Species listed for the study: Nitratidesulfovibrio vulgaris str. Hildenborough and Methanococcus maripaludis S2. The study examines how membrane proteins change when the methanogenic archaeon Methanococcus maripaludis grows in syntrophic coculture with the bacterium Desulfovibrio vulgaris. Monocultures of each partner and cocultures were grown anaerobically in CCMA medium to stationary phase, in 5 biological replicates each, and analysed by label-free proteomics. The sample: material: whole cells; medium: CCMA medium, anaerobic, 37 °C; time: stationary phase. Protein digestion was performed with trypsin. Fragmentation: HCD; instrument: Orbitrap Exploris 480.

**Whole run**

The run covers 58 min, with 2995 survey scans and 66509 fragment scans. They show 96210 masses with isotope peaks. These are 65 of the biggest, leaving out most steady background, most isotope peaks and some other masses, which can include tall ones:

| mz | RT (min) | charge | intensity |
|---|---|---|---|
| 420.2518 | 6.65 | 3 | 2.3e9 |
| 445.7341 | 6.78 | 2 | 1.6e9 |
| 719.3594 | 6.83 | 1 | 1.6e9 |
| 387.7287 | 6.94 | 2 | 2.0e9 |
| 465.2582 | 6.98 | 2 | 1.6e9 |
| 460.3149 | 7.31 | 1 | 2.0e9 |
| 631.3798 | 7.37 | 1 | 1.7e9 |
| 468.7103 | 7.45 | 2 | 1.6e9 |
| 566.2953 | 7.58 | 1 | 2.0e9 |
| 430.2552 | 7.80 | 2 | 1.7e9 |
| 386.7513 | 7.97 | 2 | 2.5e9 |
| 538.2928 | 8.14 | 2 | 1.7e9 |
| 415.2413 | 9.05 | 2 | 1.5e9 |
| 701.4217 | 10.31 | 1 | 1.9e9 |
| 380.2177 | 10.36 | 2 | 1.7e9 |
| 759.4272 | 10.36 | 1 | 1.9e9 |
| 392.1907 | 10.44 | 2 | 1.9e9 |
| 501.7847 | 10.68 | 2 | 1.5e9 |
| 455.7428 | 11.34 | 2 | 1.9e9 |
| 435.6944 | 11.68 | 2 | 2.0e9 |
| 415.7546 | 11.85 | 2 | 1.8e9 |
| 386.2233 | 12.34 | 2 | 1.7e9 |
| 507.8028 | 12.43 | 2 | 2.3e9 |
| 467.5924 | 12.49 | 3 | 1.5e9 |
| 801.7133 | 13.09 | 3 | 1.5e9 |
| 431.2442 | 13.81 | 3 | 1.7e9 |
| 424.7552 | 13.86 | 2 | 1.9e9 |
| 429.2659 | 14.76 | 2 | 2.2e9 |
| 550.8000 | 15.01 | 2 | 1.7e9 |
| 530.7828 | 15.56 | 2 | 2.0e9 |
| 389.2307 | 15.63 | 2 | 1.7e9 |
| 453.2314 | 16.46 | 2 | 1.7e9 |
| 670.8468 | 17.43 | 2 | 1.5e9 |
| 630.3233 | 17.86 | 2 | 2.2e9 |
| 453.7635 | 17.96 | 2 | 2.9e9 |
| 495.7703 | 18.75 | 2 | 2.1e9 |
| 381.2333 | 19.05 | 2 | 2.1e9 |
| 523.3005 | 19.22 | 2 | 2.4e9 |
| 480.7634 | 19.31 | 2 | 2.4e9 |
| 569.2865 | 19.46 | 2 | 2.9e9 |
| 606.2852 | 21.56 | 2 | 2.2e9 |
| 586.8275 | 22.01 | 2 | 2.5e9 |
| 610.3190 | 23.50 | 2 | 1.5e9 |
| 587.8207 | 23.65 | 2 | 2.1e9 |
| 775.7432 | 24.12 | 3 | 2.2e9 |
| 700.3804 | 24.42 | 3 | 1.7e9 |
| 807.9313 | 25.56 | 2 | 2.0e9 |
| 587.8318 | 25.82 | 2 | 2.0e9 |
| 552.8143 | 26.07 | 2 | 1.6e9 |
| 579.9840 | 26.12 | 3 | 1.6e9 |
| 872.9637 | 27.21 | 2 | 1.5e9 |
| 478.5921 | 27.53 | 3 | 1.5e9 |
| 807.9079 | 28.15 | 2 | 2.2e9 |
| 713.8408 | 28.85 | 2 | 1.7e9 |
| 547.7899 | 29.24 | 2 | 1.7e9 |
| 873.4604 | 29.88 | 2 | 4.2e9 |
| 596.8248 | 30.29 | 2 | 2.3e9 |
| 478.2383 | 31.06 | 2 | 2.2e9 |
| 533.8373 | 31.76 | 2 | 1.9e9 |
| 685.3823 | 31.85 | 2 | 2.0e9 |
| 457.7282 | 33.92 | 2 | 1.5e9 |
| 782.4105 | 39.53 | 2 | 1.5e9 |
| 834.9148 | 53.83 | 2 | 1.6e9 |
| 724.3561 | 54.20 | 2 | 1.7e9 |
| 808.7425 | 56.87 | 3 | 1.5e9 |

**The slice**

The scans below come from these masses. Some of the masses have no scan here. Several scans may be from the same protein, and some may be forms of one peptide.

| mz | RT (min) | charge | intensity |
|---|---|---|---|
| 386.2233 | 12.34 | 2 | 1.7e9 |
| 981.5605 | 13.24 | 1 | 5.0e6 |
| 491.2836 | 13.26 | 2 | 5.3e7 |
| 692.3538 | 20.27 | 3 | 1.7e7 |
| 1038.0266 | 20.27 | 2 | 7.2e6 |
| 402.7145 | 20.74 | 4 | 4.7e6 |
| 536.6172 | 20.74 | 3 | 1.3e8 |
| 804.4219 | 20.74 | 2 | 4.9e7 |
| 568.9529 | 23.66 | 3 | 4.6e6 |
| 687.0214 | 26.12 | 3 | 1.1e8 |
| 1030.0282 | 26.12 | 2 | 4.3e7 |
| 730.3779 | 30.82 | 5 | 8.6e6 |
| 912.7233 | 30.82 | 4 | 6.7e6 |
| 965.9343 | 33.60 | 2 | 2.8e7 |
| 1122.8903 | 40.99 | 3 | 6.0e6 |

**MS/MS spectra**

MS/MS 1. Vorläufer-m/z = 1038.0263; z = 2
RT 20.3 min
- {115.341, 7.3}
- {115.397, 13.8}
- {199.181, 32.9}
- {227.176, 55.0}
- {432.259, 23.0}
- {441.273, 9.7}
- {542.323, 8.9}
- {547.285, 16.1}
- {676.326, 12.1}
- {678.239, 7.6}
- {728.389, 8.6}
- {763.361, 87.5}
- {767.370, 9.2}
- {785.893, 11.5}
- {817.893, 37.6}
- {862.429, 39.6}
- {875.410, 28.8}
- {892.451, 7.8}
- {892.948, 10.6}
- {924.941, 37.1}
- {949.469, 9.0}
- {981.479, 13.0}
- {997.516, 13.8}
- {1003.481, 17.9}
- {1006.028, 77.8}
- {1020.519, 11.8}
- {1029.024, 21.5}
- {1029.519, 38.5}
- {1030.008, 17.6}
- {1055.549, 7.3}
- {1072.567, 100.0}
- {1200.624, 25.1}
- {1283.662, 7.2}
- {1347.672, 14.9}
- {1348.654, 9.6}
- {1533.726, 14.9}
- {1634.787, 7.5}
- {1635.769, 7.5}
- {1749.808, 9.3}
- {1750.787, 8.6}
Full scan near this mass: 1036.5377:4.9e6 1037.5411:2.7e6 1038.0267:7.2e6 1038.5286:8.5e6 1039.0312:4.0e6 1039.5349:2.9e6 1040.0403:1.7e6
Peak labels:
- 432.26: y3
- 547.29: y4
- 676.33: y5
- 763.36: y6
- 862.43: y7
- 1072.57: y9
- 1200.62: y10
- 1347.67: y11
- 1533.73: y13
- 767.37: y13++
- 1634.79: y14
- 817.89: y14++
- 1749.81: y15
- 924.94: y16++
- 981.48: y17++
- 227.18: b2
- 441.27: b4
- 542.32: b5
- 728.39: b7
- 1003.48: b9
- 1055.55: y9-NH3
- 1283.66: y11-CH4SO
- 785.89: y14-CH4SO++
- 199.18: a2
- 1006.03: precursor-CH4SO++
- 1029.02: precursor-H2O++
- 1029.52: precursor-NH3++
What it could be:
- ILVDTGEM[+15.9949]QPIVSEDREK (near certain)
Protein: Metallo-beta-lactamase family protein (DVU_2310, Q729P0, Nitratidesulfovibrio vulgaris)

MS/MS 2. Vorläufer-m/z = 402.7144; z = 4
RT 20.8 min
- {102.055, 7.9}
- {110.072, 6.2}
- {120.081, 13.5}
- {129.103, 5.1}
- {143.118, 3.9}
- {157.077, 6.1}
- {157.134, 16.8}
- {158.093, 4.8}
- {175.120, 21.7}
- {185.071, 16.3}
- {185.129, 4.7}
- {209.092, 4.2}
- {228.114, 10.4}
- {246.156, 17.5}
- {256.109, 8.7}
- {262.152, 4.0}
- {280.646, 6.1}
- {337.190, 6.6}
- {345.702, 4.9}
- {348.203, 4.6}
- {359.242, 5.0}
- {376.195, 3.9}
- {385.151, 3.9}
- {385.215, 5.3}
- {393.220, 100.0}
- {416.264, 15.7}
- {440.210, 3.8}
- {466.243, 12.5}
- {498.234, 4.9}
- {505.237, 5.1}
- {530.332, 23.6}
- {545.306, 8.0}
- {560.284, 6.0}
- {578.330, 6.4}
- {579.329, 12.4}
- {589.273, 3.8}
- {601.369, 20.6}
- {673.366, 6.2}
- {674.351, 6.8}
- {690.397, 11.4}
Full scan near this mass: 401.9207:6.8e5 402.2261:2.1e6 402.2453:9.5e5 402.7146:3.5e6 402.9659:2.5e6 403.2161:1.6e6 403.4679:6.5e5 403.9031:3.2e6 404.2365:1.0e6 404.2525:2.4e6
Peak labels:
- 175.12: y1
- 246.16: y2
- 359.24: y3
- 416.26: y4
- 545.31: y5
- 674.35: y6
- 185.13: b2
- 158.09: y1-NH3
- 157.13: a2
- 102.06: imm(E)
- 110.07: imm(H)
- 120.08: imm(F)
What it could be:
- ALGGHIHTFEEGLAR (near certain)
Protein: Metallo-beta-lactamase family protein (DVU_2310, Q729P0, Nitratidesulfovibrio vulgaris)

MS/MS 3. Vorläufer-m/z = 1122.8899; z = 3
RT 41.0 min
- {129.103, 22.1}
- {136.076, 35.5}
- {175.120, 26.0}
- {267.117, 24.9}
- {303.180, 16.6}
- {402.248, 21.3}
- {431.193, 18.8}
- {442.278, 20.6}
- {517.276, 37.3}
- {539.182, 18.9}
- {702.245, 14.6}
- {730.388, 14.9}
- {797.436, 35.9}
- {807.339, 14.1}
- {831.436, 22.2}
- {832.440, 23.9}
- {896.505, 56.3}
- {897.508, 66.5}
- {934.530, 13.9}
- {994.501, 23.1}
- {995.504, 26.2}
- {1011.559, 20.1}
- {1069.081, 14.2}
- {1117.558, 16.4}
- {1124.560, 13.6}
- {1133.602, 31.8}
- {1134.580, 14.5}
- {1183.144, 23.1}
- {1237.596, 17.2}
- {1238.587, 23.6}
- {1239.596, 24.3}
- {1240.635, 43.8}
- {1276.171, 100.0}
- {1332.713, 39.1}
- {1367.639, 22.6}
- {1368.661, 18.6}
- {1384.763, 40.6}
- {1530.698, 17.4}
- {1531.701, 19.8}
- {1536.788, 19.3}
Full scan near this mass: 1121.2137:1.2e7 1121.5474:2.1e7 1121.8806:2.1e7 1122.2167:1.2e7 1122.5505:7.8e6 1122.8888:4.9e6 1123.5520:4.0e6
Peak labels:
- 175.12: y1
- 442.28: y4
- 1011.56: y19++
- 1069.08: y20++
- 1133.60: y21++
- 1183.14: y22++
- 1240.64: y23++
- 1276.17: y24++
- 1332.71: y25++
- 539.18: b4
- 702.25: b5
- 1530.70: b28-H2O++
- 267.12: a2
- 136.08: imm(Y)
What it could be:
- YMEDYIADVEDNGQLRVVSGAEQEIVPGIR as its M+1 isotope (very likely)
Protein: Metallo-beta-lactamase family protein (DVU_2310, Q729P0, Nitratidesulfovibrio vulgaris)

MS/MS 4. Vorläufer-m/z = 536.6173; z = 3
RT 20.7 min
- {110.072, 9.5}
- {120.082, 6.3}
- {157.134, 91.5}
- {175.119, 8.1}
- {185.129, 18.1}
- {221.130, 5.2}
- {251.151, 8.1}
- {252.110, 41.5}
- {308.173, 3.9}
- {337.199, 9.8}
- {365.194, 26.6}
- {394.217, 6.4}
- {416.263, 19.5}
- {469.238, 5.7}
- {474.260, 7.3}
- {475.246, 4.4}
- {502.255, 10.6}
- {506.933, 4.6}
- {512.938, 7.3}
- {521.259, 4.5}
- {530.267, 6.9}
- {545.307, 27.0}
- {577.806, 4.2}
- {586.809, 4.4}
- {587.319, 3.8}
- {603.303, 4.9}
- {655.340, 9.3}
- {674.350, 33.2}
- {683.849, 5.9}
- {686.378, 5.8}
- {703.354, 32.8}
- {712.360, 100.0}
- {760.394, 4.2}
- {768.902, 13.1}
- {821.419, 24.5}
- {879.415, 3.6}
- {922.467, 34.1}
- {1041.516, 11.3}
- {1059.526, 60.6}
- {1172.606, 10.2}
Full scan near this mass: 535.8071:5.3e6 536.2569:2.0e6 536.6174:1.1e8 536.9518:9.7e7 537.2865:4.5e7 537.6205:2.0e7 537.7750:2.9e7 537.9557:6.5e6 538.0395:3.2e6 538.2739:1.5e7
Same neutral mass as scan 2, at another charge and at about the same time. Recurring here: that scan's b2, y1, y4, y5 and y6.
Peak labels:
- 175.12: y1
- 416.26: y4
- 545.31: y5
- 674.35: y6
- 821.42: y7
- 922.47: y8
- 1059.53: y9
- 530.27: y9++
- 1172.61: y10
- 586.81: y10++
- 655.34: y11++
- 683.85: y12++
- 712.36: y13++
- 475.25: y13+++
- 768.90: y14++
- 512.94: y14+++
- 185.13: b2
- 686.38: b7
- 394.22: b8++
- 1041.52: y9-H2O
- 521.26: y9-H2O++
- 577.81: y10-H2O++
- 703.35: y13-H2O++
- 760.39: y14-NH3++
- 157.13: a2
- 251.15: internal-HI
- 252.11: internal-GGH
- 308.17: internal-GHI
- 365.19: internal-LGGH
- 110.07: imm(H)
- 120.08: imm(F)
What it could be:
- ALGGHIHTFEEGLAR (near certain)
Protein: Metallo-beta-lactamase family protein (DVU_2310, Q729P0, Nitratidesulfovibrio vulgaris)

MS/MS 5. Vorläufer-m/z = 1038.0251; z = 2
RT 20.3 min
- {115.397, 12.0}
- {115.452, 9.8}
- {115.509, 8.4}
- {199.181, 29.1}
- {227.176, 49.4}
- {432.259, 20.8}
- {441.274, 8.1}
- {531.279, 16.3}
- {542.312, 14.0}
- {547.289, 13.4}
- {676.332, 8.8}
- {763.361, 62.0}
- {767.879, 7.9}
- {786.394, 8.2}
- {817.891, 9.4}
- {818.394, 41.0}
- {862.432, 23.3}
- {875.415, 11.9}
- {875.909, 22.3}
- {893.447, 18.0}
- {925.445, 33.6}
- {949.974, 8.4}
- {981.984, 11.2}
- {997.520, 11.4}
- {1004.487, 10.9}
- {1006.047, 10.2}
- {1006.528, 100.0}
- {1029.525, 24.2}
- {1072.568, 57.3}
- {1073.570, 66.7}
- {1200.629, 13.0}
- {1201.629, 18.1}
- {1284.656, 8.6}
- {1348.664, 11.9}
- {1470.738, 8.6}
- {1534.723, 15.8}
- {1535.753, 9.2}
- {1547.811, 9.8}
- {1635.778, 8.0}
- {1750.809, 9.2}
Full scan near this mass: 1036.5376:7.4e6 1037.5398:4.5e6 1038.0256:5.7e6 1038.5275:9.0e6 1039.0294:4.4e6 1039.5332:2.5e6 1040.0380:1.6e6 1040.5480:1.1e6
Same precursor as scan 1 and at about the same time. Recurring here: scan 1's y3, y4, y5, y6, y7, y9, y10 and y14++.
Peak labels:
- 432.26: y3
- 547.29: y4
- 676.33: y5
- 763.36: y6
- 862.43: y7
- 1072.57: y9
- 1200.63: y10
- 817.89: y14++
- 227.18: b2
- 441.27: b4
- 875.42: b8
- 199.18: a2
- 1073.57: y9 M+1
- 1201.63: y10 M+1
What it could be:
- ILVDTGEM[+15.9949]QPIVSEDREK (near certain)
Protein: Metallo-beta-lactamase family protein (DVU_2310, Q729P0, Nitratidesulfovibrio vulgaris)

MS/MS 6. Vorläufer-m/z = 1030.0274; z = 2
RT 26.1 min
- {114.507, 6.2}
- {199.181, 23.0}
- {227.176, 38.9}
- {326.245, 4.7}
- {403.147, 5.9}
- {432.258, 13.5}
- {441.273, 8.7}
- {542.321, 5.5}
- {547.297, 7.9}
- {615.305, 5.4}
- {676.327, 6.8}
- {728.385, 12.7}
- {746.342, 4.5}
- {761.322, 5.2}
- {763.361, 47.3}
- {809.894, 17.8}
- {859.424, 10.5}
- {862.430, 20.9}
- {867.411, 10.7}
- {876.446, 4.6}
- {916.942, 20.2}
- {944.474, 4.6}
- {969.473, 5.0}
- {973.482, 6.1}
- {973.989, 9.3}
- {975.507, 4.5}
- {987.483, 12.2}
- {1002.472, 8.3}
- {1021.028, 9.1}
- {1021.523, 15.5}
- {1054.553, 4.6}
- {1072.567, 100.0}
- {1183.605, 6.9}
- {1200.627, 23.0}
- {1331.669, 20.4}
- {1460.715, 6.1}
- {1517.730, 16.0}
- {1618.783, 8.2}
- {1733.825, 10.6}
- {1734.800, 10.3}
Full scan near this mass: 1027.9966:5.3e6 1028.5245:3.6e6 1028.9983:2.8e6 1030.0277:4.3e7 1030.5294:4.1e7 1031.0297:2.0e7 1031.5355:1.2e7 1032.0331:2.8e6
Against scan 5, this peptide measures about 16.00 Da lighter. Shared peaks include that scan's b2, b4, y3, y5, y6, y7, y9 and y10. Shifted by that mass, divided by the ion's charge: scan 5's b8 to 859.42, y14++ to 809.89.
Peak labels:
- 432.26: y3
- 676.33: y5
- 763.36: y6
- 862.43: y7
- 975.51: y8
- 1072.57: y9
- 1200.63: y10
- 1331.67: y11
- 1460.72: y12
- 1517.73: y13
- 1618.78: y14
- 809.89: y14++
- 867.41: y15++
- 916.94: y16++
- 973.48: y17++
- 227.18: b2
- 326.25: b3
- 441.27: b4
- 542.32: b5
- 728.39: b7
- 859.42: b8
- 987.48: b9
- 746.34: y6-NH3
- 1054.55: y9-H2O
- 1183.61: y10-NH3
- 969.47: b9-H2O
- 199.18: a2
- 1021.03: precursor-H2O++
- 1021.52: precursor-NH3++
- 403.15: internal-DTGE
- 973.99: y17++ M+1
What it could be:
- ILVDTGEMQPIVSEDREK (near certain)
Protein: Metallo-beta-lactamase family protein (DVU_2310, Q729P0, Nitratidesulfovibrio vulgaris)

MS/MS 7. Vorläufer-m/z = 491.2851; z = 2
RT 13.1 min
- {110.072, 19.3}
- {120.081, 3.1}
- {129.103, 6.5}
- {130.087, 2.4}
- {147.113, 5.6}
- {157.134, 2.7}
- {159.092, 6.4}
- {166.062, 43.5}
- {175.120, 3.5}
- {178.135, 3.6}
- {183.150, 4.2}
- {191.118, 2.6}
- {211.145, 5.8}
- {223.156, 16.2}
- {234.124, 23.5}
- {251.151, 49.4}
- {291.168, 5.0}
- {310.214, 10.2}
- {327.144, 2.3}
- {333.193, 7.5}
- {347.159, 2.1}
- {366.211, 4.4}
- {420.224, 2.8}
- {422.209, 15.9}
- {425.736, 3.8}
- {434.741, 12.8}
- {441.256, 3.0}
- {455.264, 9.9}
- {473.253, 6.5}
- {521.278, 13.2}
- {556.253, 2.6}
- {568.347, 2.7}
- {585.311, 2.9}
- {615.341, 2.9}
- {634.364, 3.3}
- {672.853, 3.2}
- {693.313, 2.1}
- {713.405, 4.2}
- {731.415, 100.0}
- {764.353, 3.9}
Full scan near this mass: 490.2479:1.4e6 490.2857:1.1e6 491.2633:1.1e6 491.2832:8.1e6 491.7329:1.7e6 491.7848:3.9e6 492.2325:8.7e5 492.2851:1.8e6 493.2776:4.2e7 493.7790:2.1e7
Peak labels:
- 147.11: y1
- 291.17: y3
- 422.21: y4
- 521.28: y5
- 634.36: y6
- 731.42: y7
- 366.21: y7++
- 434.74: y8++
- 251.15: b2
- 129.10: y1-H2O
- 130.09: y1-NH3
- 713.41: y7-H2O
- 425.74: y8-H2O++
- 223.16: a2
- 183.15: internal-PI-CO
- 211.15: internal-PI
- 310.21: internal-PIV
- 441.26: internal-PIVM
- 585.31: internal-PIVMGS
- 110.07: imm(H)
What it could be:
- IHPIVMGSK (near certain)
Protein: Metallo-beta-lactamase family protein (DVU_2310, Q729P0, Nitratidesulfovibrio vulgaris)

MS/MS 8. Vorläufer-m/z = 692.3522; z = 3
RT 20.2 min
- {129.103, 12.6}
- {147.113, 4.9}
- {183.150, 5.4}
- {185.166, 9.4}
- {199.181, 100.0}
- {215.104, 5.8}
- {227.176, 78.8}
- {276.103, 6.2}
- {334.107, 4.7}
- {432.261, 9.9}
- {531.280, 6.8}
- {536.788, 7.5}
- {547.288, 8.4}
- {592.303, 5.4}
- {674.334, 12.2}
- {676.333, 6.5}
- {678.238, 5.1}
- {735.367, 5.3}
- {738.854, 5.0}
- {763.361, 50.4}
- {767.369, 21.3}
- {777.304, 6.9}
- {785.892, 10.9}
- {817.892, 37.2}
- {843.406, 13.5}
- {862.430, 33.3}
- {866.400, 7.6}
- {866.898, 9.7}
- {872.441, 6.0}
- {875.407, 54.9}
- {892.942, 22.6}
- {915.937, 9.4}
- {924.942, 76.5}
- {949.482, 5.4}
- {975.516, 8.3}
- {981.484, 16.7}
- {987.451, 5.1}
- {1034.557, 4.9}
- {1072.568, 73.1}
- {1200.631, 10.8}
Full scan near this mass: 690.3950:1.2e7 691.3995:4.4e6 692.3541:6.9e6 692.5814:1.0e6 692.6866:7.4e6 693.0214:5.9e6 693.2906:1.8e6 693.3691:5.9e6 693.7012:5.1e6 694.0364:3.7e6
The same neutral mass as scan 5, in a different charge state and at about the same time. The peaks in common include scan 5's y3, y4, y5, y6, y7, y9, y10 and y14++.
Peak labels:
- 147.11: y1
- 432.26: y3
- 547.29: y4
- 676.33: y5
- 763.36: y6
- 862.43: y7
- 975.52: y8
- 1072.57: y9
- 536.79: y9++
- 1200.63: y10
- 674.33: y11++
- 738.85: y12++
- 767.37: y13++
- 817.89: y14++
- 924.94: y16++
- 981.48: y17++
- 227.18: b2
- 129.10: y1-H2O
- 592.30: y10-NH3++
- 735.37: y13-CH4SO++
- 785.89: y14-CH4SO++
- 866.40: y15-H2O++
- 866.90: y15-NH3++
- 892.94: y16-CH4SO++
- 915.94: y16-H2O++
- 949.48: y17-CH4SO++
- 199.18: a2
- 215.10: internal-VD
- 276.10: internal-M[+15.9949]Q
- 334.11: internal-GEM[+15.9949]
What it could be:
- ILVDTGEM[+15.9949]QPIVSEDREK (near certain)
Protein: Metallo-beta-lactamase family protein (DVU_2310, Q729P0, Nitratidesulfovibrio vulgaris)

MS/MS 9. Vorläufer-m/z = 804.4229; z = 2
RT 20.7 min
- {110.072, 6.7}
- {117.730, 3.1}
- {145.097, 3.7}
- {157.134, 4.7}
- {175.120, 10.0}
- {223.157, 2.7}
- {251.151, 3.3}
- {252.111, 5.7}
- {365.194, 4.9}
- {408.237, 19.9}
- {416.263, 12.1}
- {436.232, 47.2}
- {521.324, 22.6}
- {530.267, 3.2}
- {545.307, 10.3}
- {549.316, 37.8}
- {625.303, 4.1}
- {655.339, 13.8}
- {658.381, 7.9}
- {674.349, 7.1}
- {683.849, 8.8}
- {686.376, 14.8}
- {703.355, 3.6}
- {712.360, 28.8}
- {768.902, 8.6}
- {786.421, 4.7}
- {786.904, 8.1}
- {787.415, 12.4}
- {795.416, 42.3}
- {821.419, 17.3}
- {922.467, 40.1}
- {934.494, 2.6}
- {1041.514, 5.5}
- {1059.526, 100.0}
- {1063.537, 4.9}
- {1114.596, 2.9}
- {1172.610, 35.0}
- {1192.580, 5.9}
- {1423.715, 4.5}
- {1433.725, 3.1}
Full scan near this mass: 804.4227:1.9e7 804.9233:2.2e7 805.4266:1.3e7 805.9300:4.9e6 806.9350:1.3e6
The same neutral mass as scan 4, at another charge and at about the same time. The peaks in common include scan 4's y8, y9, y9++, y10, y11++, y12++, y13++ and y14++.
Peak labels:
- 175.12: y1
- 416.26: y4
- 545.31: y5
- 674.35: y6
- 821.42: y7
- 922.47: y8
- 1059.53: y9
- 530.27: y9++
- 1172.61: y10
- 655.34: y11++
- 683.85: y12++
- 1423.72: y13
- 712.36: y13++
- 768.90: y14++
- 436.23: b5
- 549.32: b6
- 686.38: b7
- 934.49: b9
- 1063.54: b10
- 1192.58: b11
- 625.30: b12++
- 1433.73: b14
- 1041.51: y9-H2O
- 703.36: y13-H2O++
- 157.13: a2
- 408.24: a5
- 521.32: a6
- 658.38: a7
- 795.42: precursor-H2O++
- 223.16: internal-HI-CO
- 251.15: internal-HI
- 252.11: internal-GGH
- 365.19: internal-LGGH
- 110.07: imm(H)
What it could be:
- ALGGHIHTFEEGLAR (near certain)
Protein: Metallo-beta-lactamase family protein (DVU_2310, Q729P0, Nitratidesulfovibrio vulgaris)

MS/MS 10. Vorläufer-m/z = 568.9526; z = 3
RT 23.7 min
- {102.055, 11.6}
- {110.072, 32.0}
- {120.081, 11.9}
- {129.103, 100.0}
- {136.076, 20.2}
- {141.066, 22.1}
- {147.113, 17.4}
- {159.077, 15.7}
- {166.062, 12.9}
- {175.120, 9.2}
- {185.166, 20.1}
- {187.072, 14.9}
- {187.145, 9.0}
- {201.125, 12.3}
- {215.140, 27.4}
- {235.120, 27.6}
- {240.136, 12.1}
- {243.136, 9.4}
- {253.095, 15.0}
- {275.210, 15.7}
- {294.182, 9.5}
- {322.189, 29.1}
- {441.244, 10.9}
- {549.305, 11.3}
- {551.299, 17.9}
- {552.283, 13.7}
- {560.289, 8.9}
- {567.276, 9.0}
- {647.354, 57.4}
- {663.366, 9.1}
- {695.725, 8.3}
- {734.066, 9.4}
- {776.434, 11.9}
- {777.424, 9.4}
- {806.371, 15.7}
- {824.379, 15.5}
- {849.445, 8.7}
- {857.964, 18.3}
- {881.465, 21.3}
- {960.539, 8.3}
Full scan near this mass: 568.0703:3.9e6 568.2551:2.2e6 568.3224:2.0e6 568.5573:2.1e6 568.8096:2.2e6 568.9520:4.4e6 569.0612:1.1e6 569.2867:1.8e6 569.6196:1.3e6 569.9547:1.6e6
Peak labels:
- 175.12: y1
- 322.19: y2
- 647.35: y5
- 881.47: y7
- 441.24: y7++
- 567.28: y9++
- 243.14: b2
- 824.38: b7
- 806.37: b7-H2O
- 102.06: a1
- 215.14: a2
- 560.29: internal-PHPLD
- 110.07: imm(H)
- 120.08: imm(F)
What it could be:
- ELESIHDPHPLDFR (very likely)
Protein: Metallo-beta-lactamase family protein (DVU_2310, Q729P0, Nitratidesulfovibrio vulgaris)

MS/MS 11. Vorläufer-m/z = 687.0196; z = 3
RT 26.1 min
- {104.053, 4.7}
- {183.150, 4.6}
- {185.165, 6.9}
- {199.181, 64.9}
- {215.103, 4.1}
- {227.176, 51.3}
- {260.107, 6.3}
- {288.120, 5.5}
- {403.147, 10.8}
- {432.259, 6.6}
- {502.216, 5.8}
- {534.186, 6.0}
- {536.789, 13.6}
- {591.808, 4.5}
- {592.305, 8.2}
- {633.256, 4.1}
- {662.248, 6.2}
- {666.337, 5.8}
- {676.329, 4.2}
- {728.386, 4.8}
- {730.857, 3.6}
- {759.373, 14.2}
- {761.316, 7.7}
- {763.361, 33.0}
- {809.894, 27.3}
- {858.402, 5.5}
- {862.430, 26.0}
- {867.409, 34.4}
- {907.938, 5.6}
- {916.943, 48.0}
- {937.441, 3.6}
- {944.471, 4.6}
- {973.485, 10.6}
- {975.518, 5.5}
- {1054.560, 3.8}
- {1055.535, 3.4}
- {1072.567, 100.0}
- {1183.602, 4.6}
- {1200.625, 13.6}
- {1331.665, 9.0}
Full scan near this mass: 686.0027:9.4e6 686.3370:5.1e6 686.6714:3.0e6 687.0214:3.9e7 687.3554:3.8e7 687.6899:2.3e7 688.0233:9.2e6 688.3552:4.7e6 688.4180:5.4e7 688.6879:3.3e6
Same neutral mass as scan 6, at another charge and at about the same time. Shared peaks include scan 6's y8, y9, y10, y11, y14++, y15++, y16++ and y17++.
Peak labels:
- 432.26: y3
- 676.33: y5
- 763.36: y6
- 862.43: y7
- 975.52: y8
- 1072.57: y9
- 536.79: y9++
- 1200.63: y10
- 1331.67: y11
- 666.34: y11++
- 730.86: y12++
- 759.37: y13++
- 809.89: y14++
- 867.41: y15++
- 916.94: y16++
- 973.49: y17++
- 227.18: b2
- 728.39: b7
- 1054.56: y9-H2O
- 1055.54: y9-NH3
- 1183.60: y10-NH3
- 591.81: y10-H2O++
- 592.31: y10-NH3++
- 858.40: y15-H2O++
- 907.94: y16-H2O++
- 199.18: a2
- 215.10: internal-VD
- 260.11: internal-MQ
- 288.12: internal-TGE
- 403.15: internal-DTGE
- 104.05: imm(M)
What it could be:
- ILVDTGEMQPIVSEDREK (near certain)
Protein: Metallo-beta-lactamase family protein (DVU_2310, Q729P0, Nitratidesulfovibrio vulgaris)

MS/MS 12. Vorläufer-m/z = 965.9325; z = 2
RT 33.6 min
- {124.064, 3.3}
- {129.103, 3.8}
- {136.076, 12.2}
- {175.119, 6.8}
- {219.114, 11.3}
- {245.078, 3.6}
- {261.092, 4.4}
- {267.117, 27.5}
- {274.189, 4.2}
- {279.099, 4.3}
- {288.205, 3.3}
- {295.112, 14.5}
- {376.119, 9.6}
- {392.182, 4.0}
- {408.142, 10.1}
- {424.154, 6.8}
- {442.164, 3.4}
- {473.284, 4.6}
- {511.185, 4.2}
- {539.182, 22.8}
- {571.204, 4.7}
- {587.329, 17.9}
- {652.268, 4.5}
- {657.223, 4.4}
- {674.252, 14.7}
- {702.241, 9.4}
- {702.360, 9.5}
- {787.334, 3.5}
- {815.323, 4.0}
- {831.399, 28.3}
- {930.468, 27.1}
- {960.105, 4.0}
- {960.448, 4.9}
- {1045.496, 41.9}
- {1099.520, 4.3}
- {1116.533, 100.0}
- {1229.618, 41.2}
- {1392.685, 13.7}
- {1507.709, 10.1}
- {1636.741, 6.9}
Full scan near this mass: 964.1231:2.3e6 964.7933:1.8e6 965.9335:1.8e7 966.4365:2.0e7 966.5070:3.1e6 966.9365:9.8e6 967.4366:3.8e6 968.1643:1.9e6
Peak labels:
- 175.12: y1
- 288.21: y2
- 473.28: y4
- 587.33: y5
- 702.36: y6
- 831.40: y7
- 930.47: y8
- 1045.50: y9
- 1116.53: y10
- 1229.62: y11
- 1392.69: y12
- 1507.71: y13
- 1636.74: y14
- 295.11: b2
- 424.15: b3
- 539.18: b4
- 702.24: b5
- 815.32: b6
- 267.12: a2
- 511.19: a4
- 674.25: a5
- 787.33: a6
- 245.08: internal-ED
- 261.09: internal-ME
- 279.10: internal-DY
- 376.12: internal-MED
- 392.18: internal-DYI
- 408.14: internal-EDY
- 136.08: imm(Y)
What it could be:
- YMEDYIADVEDNGQLR (near certain)
Protein: Metallo-beta-lactamase family protein (DVU_2310, Q729P0, Nitratidesulfovibrio vulgaris)

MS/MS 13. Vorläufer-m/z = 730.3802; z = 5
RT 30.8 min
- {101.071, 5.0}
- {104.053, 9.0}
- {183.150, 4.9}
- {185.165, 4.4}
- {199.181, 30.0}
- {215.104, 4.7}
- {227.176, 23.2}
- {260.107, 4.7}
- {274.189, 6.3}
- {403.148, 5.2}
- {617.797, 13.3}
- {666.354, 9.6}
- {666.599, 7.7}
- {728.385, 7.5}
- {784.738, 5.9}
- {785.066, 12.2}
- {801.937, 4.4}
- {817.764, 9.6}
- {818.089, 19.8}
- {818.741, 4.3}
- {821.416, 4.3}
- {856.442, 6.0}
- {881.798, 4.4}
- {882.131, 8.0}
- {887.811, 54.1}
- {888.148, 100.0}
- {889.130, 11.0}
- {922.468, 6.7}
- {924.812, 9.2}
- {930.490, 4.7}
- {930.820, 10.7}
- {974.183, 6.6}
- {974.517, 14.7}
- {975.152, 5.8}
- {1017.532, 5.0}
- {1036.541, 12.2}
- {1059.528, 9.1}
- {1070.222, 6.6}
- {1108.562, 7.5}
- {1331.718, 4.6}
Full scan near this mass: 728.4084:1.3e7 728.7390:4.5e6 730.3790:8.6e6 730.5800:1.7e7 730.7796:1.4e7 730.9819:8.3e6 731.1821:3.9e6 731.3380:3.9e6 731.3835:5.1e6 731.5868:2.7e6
Relative to scan 9, the neutral mass is about 2040.03 Da heavier. The peaks in common include that scan's y7, y8 and y9.
Peak labels:
- 821.42: y7
- 922.47: y8
- 1059.53: y9
- 784.74: y21+++
- 817.76: y22+++
- 887.81: y24+++
- 930.49: y25+++
- 974.18: y26+++
- 227.18: b2
- 728.39: b7
- 199.18: a2
- 403.15: internal-DTGE
- 101.07: imm(Q)
- 104.05: imm(M)
- 785.07: y21+++ M+1
- 888.15: y24+++ M+1
- 930.82: y25+++ M+1
- 974.52: y26+++ M+1
What it could be:
- ILVDTGEMQPIVSEDREKALGGHIHTFEEGLAR (very likely)
Protein: Metallo-beta-lactamase family protein (DVU_2310, Q729P0, Nitratidesulfovibrio vulgaris)

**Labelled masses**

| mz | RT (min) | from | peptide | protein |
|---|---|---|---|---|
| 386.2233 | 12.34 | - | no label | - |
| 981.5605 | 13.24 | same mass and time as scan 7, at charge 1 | IHPIVMGSK | Metallo-beta-lactamase family protein (Q729P0) |
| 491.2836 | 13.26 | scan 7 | IHPIVMGSK | Metallo-beta-lactamase family protein (Q729P0) |
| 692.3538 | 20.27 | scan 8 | ILVDTGEM[+15.9949]QPIVSEDREK | Metallo-beta-lactamase family protein (Q729P0) |
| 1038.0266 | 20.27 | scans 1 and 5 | ILVDTGEM[+15.9949]QPIVSEDREK | Metallo-beta-lactamase family protein (Q729P0) |
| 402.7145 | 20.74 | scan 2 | ALGGHIHTFEEGLAR | Metallo-beta-lactamase family protein (Q729P0) |
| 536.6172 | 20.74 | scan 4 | ALGGHIHTFEEGLAR | Metallo-beta-lactamase family protein (Q729P0) |
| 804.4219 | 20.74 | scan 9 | ALGGHIHTFEEGLAR | Metallo-beta-lactamase family protein (Q729P0) |
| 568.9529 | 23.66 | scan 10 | ELESIHDPHPLDFR | Metallo-beta-lactamase family protein (Q729P0) |
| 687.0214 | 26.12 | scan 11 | ILVDTGEMQPIVSEDREK | Metallo-beta-lactamase family protein (Q729P0) |
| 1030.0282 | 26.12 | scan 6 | ILVDTGEMQPIVSEDREK | Metallo-beta-lactamase family protein (Q729P0) |
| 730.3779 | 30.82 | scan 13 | ILVDTGEMQPIVSEDREKALGGHIHTFEEGLAR | Metallo-beta-lactamase family protein (Q729P0) |
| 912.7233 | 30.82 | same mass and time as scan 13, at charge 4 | ILVDTGEMQPIVSEDREKALGGHIHTFEEGLAR | Metallo-beta-lactamase family protein (Q729P0) |
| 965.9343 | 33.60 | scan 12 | YMEDYIADVEDNGQLR | Metallo-beta-lactamase family protein (Q729P0) |
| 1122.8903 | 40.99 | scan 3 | YMEDYIADVEDNGQLRVVSGAEQEIVPGIR as its M+1 isotope | Metallo-beta-lactamase family protein (Q729P0) |

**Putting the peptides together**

- Scans 1, 2, 3, 4, 5, 6, 7, 8, 9, 10, 11, 12 and 13: 7 peptides of Metallo-beta-lactamase family protein (DVU_2310, Q729P0, Nitratidesulfovibrio vulgaris). These scans cover residues 5-13, 46-78 and 116-159 of its 248 residues.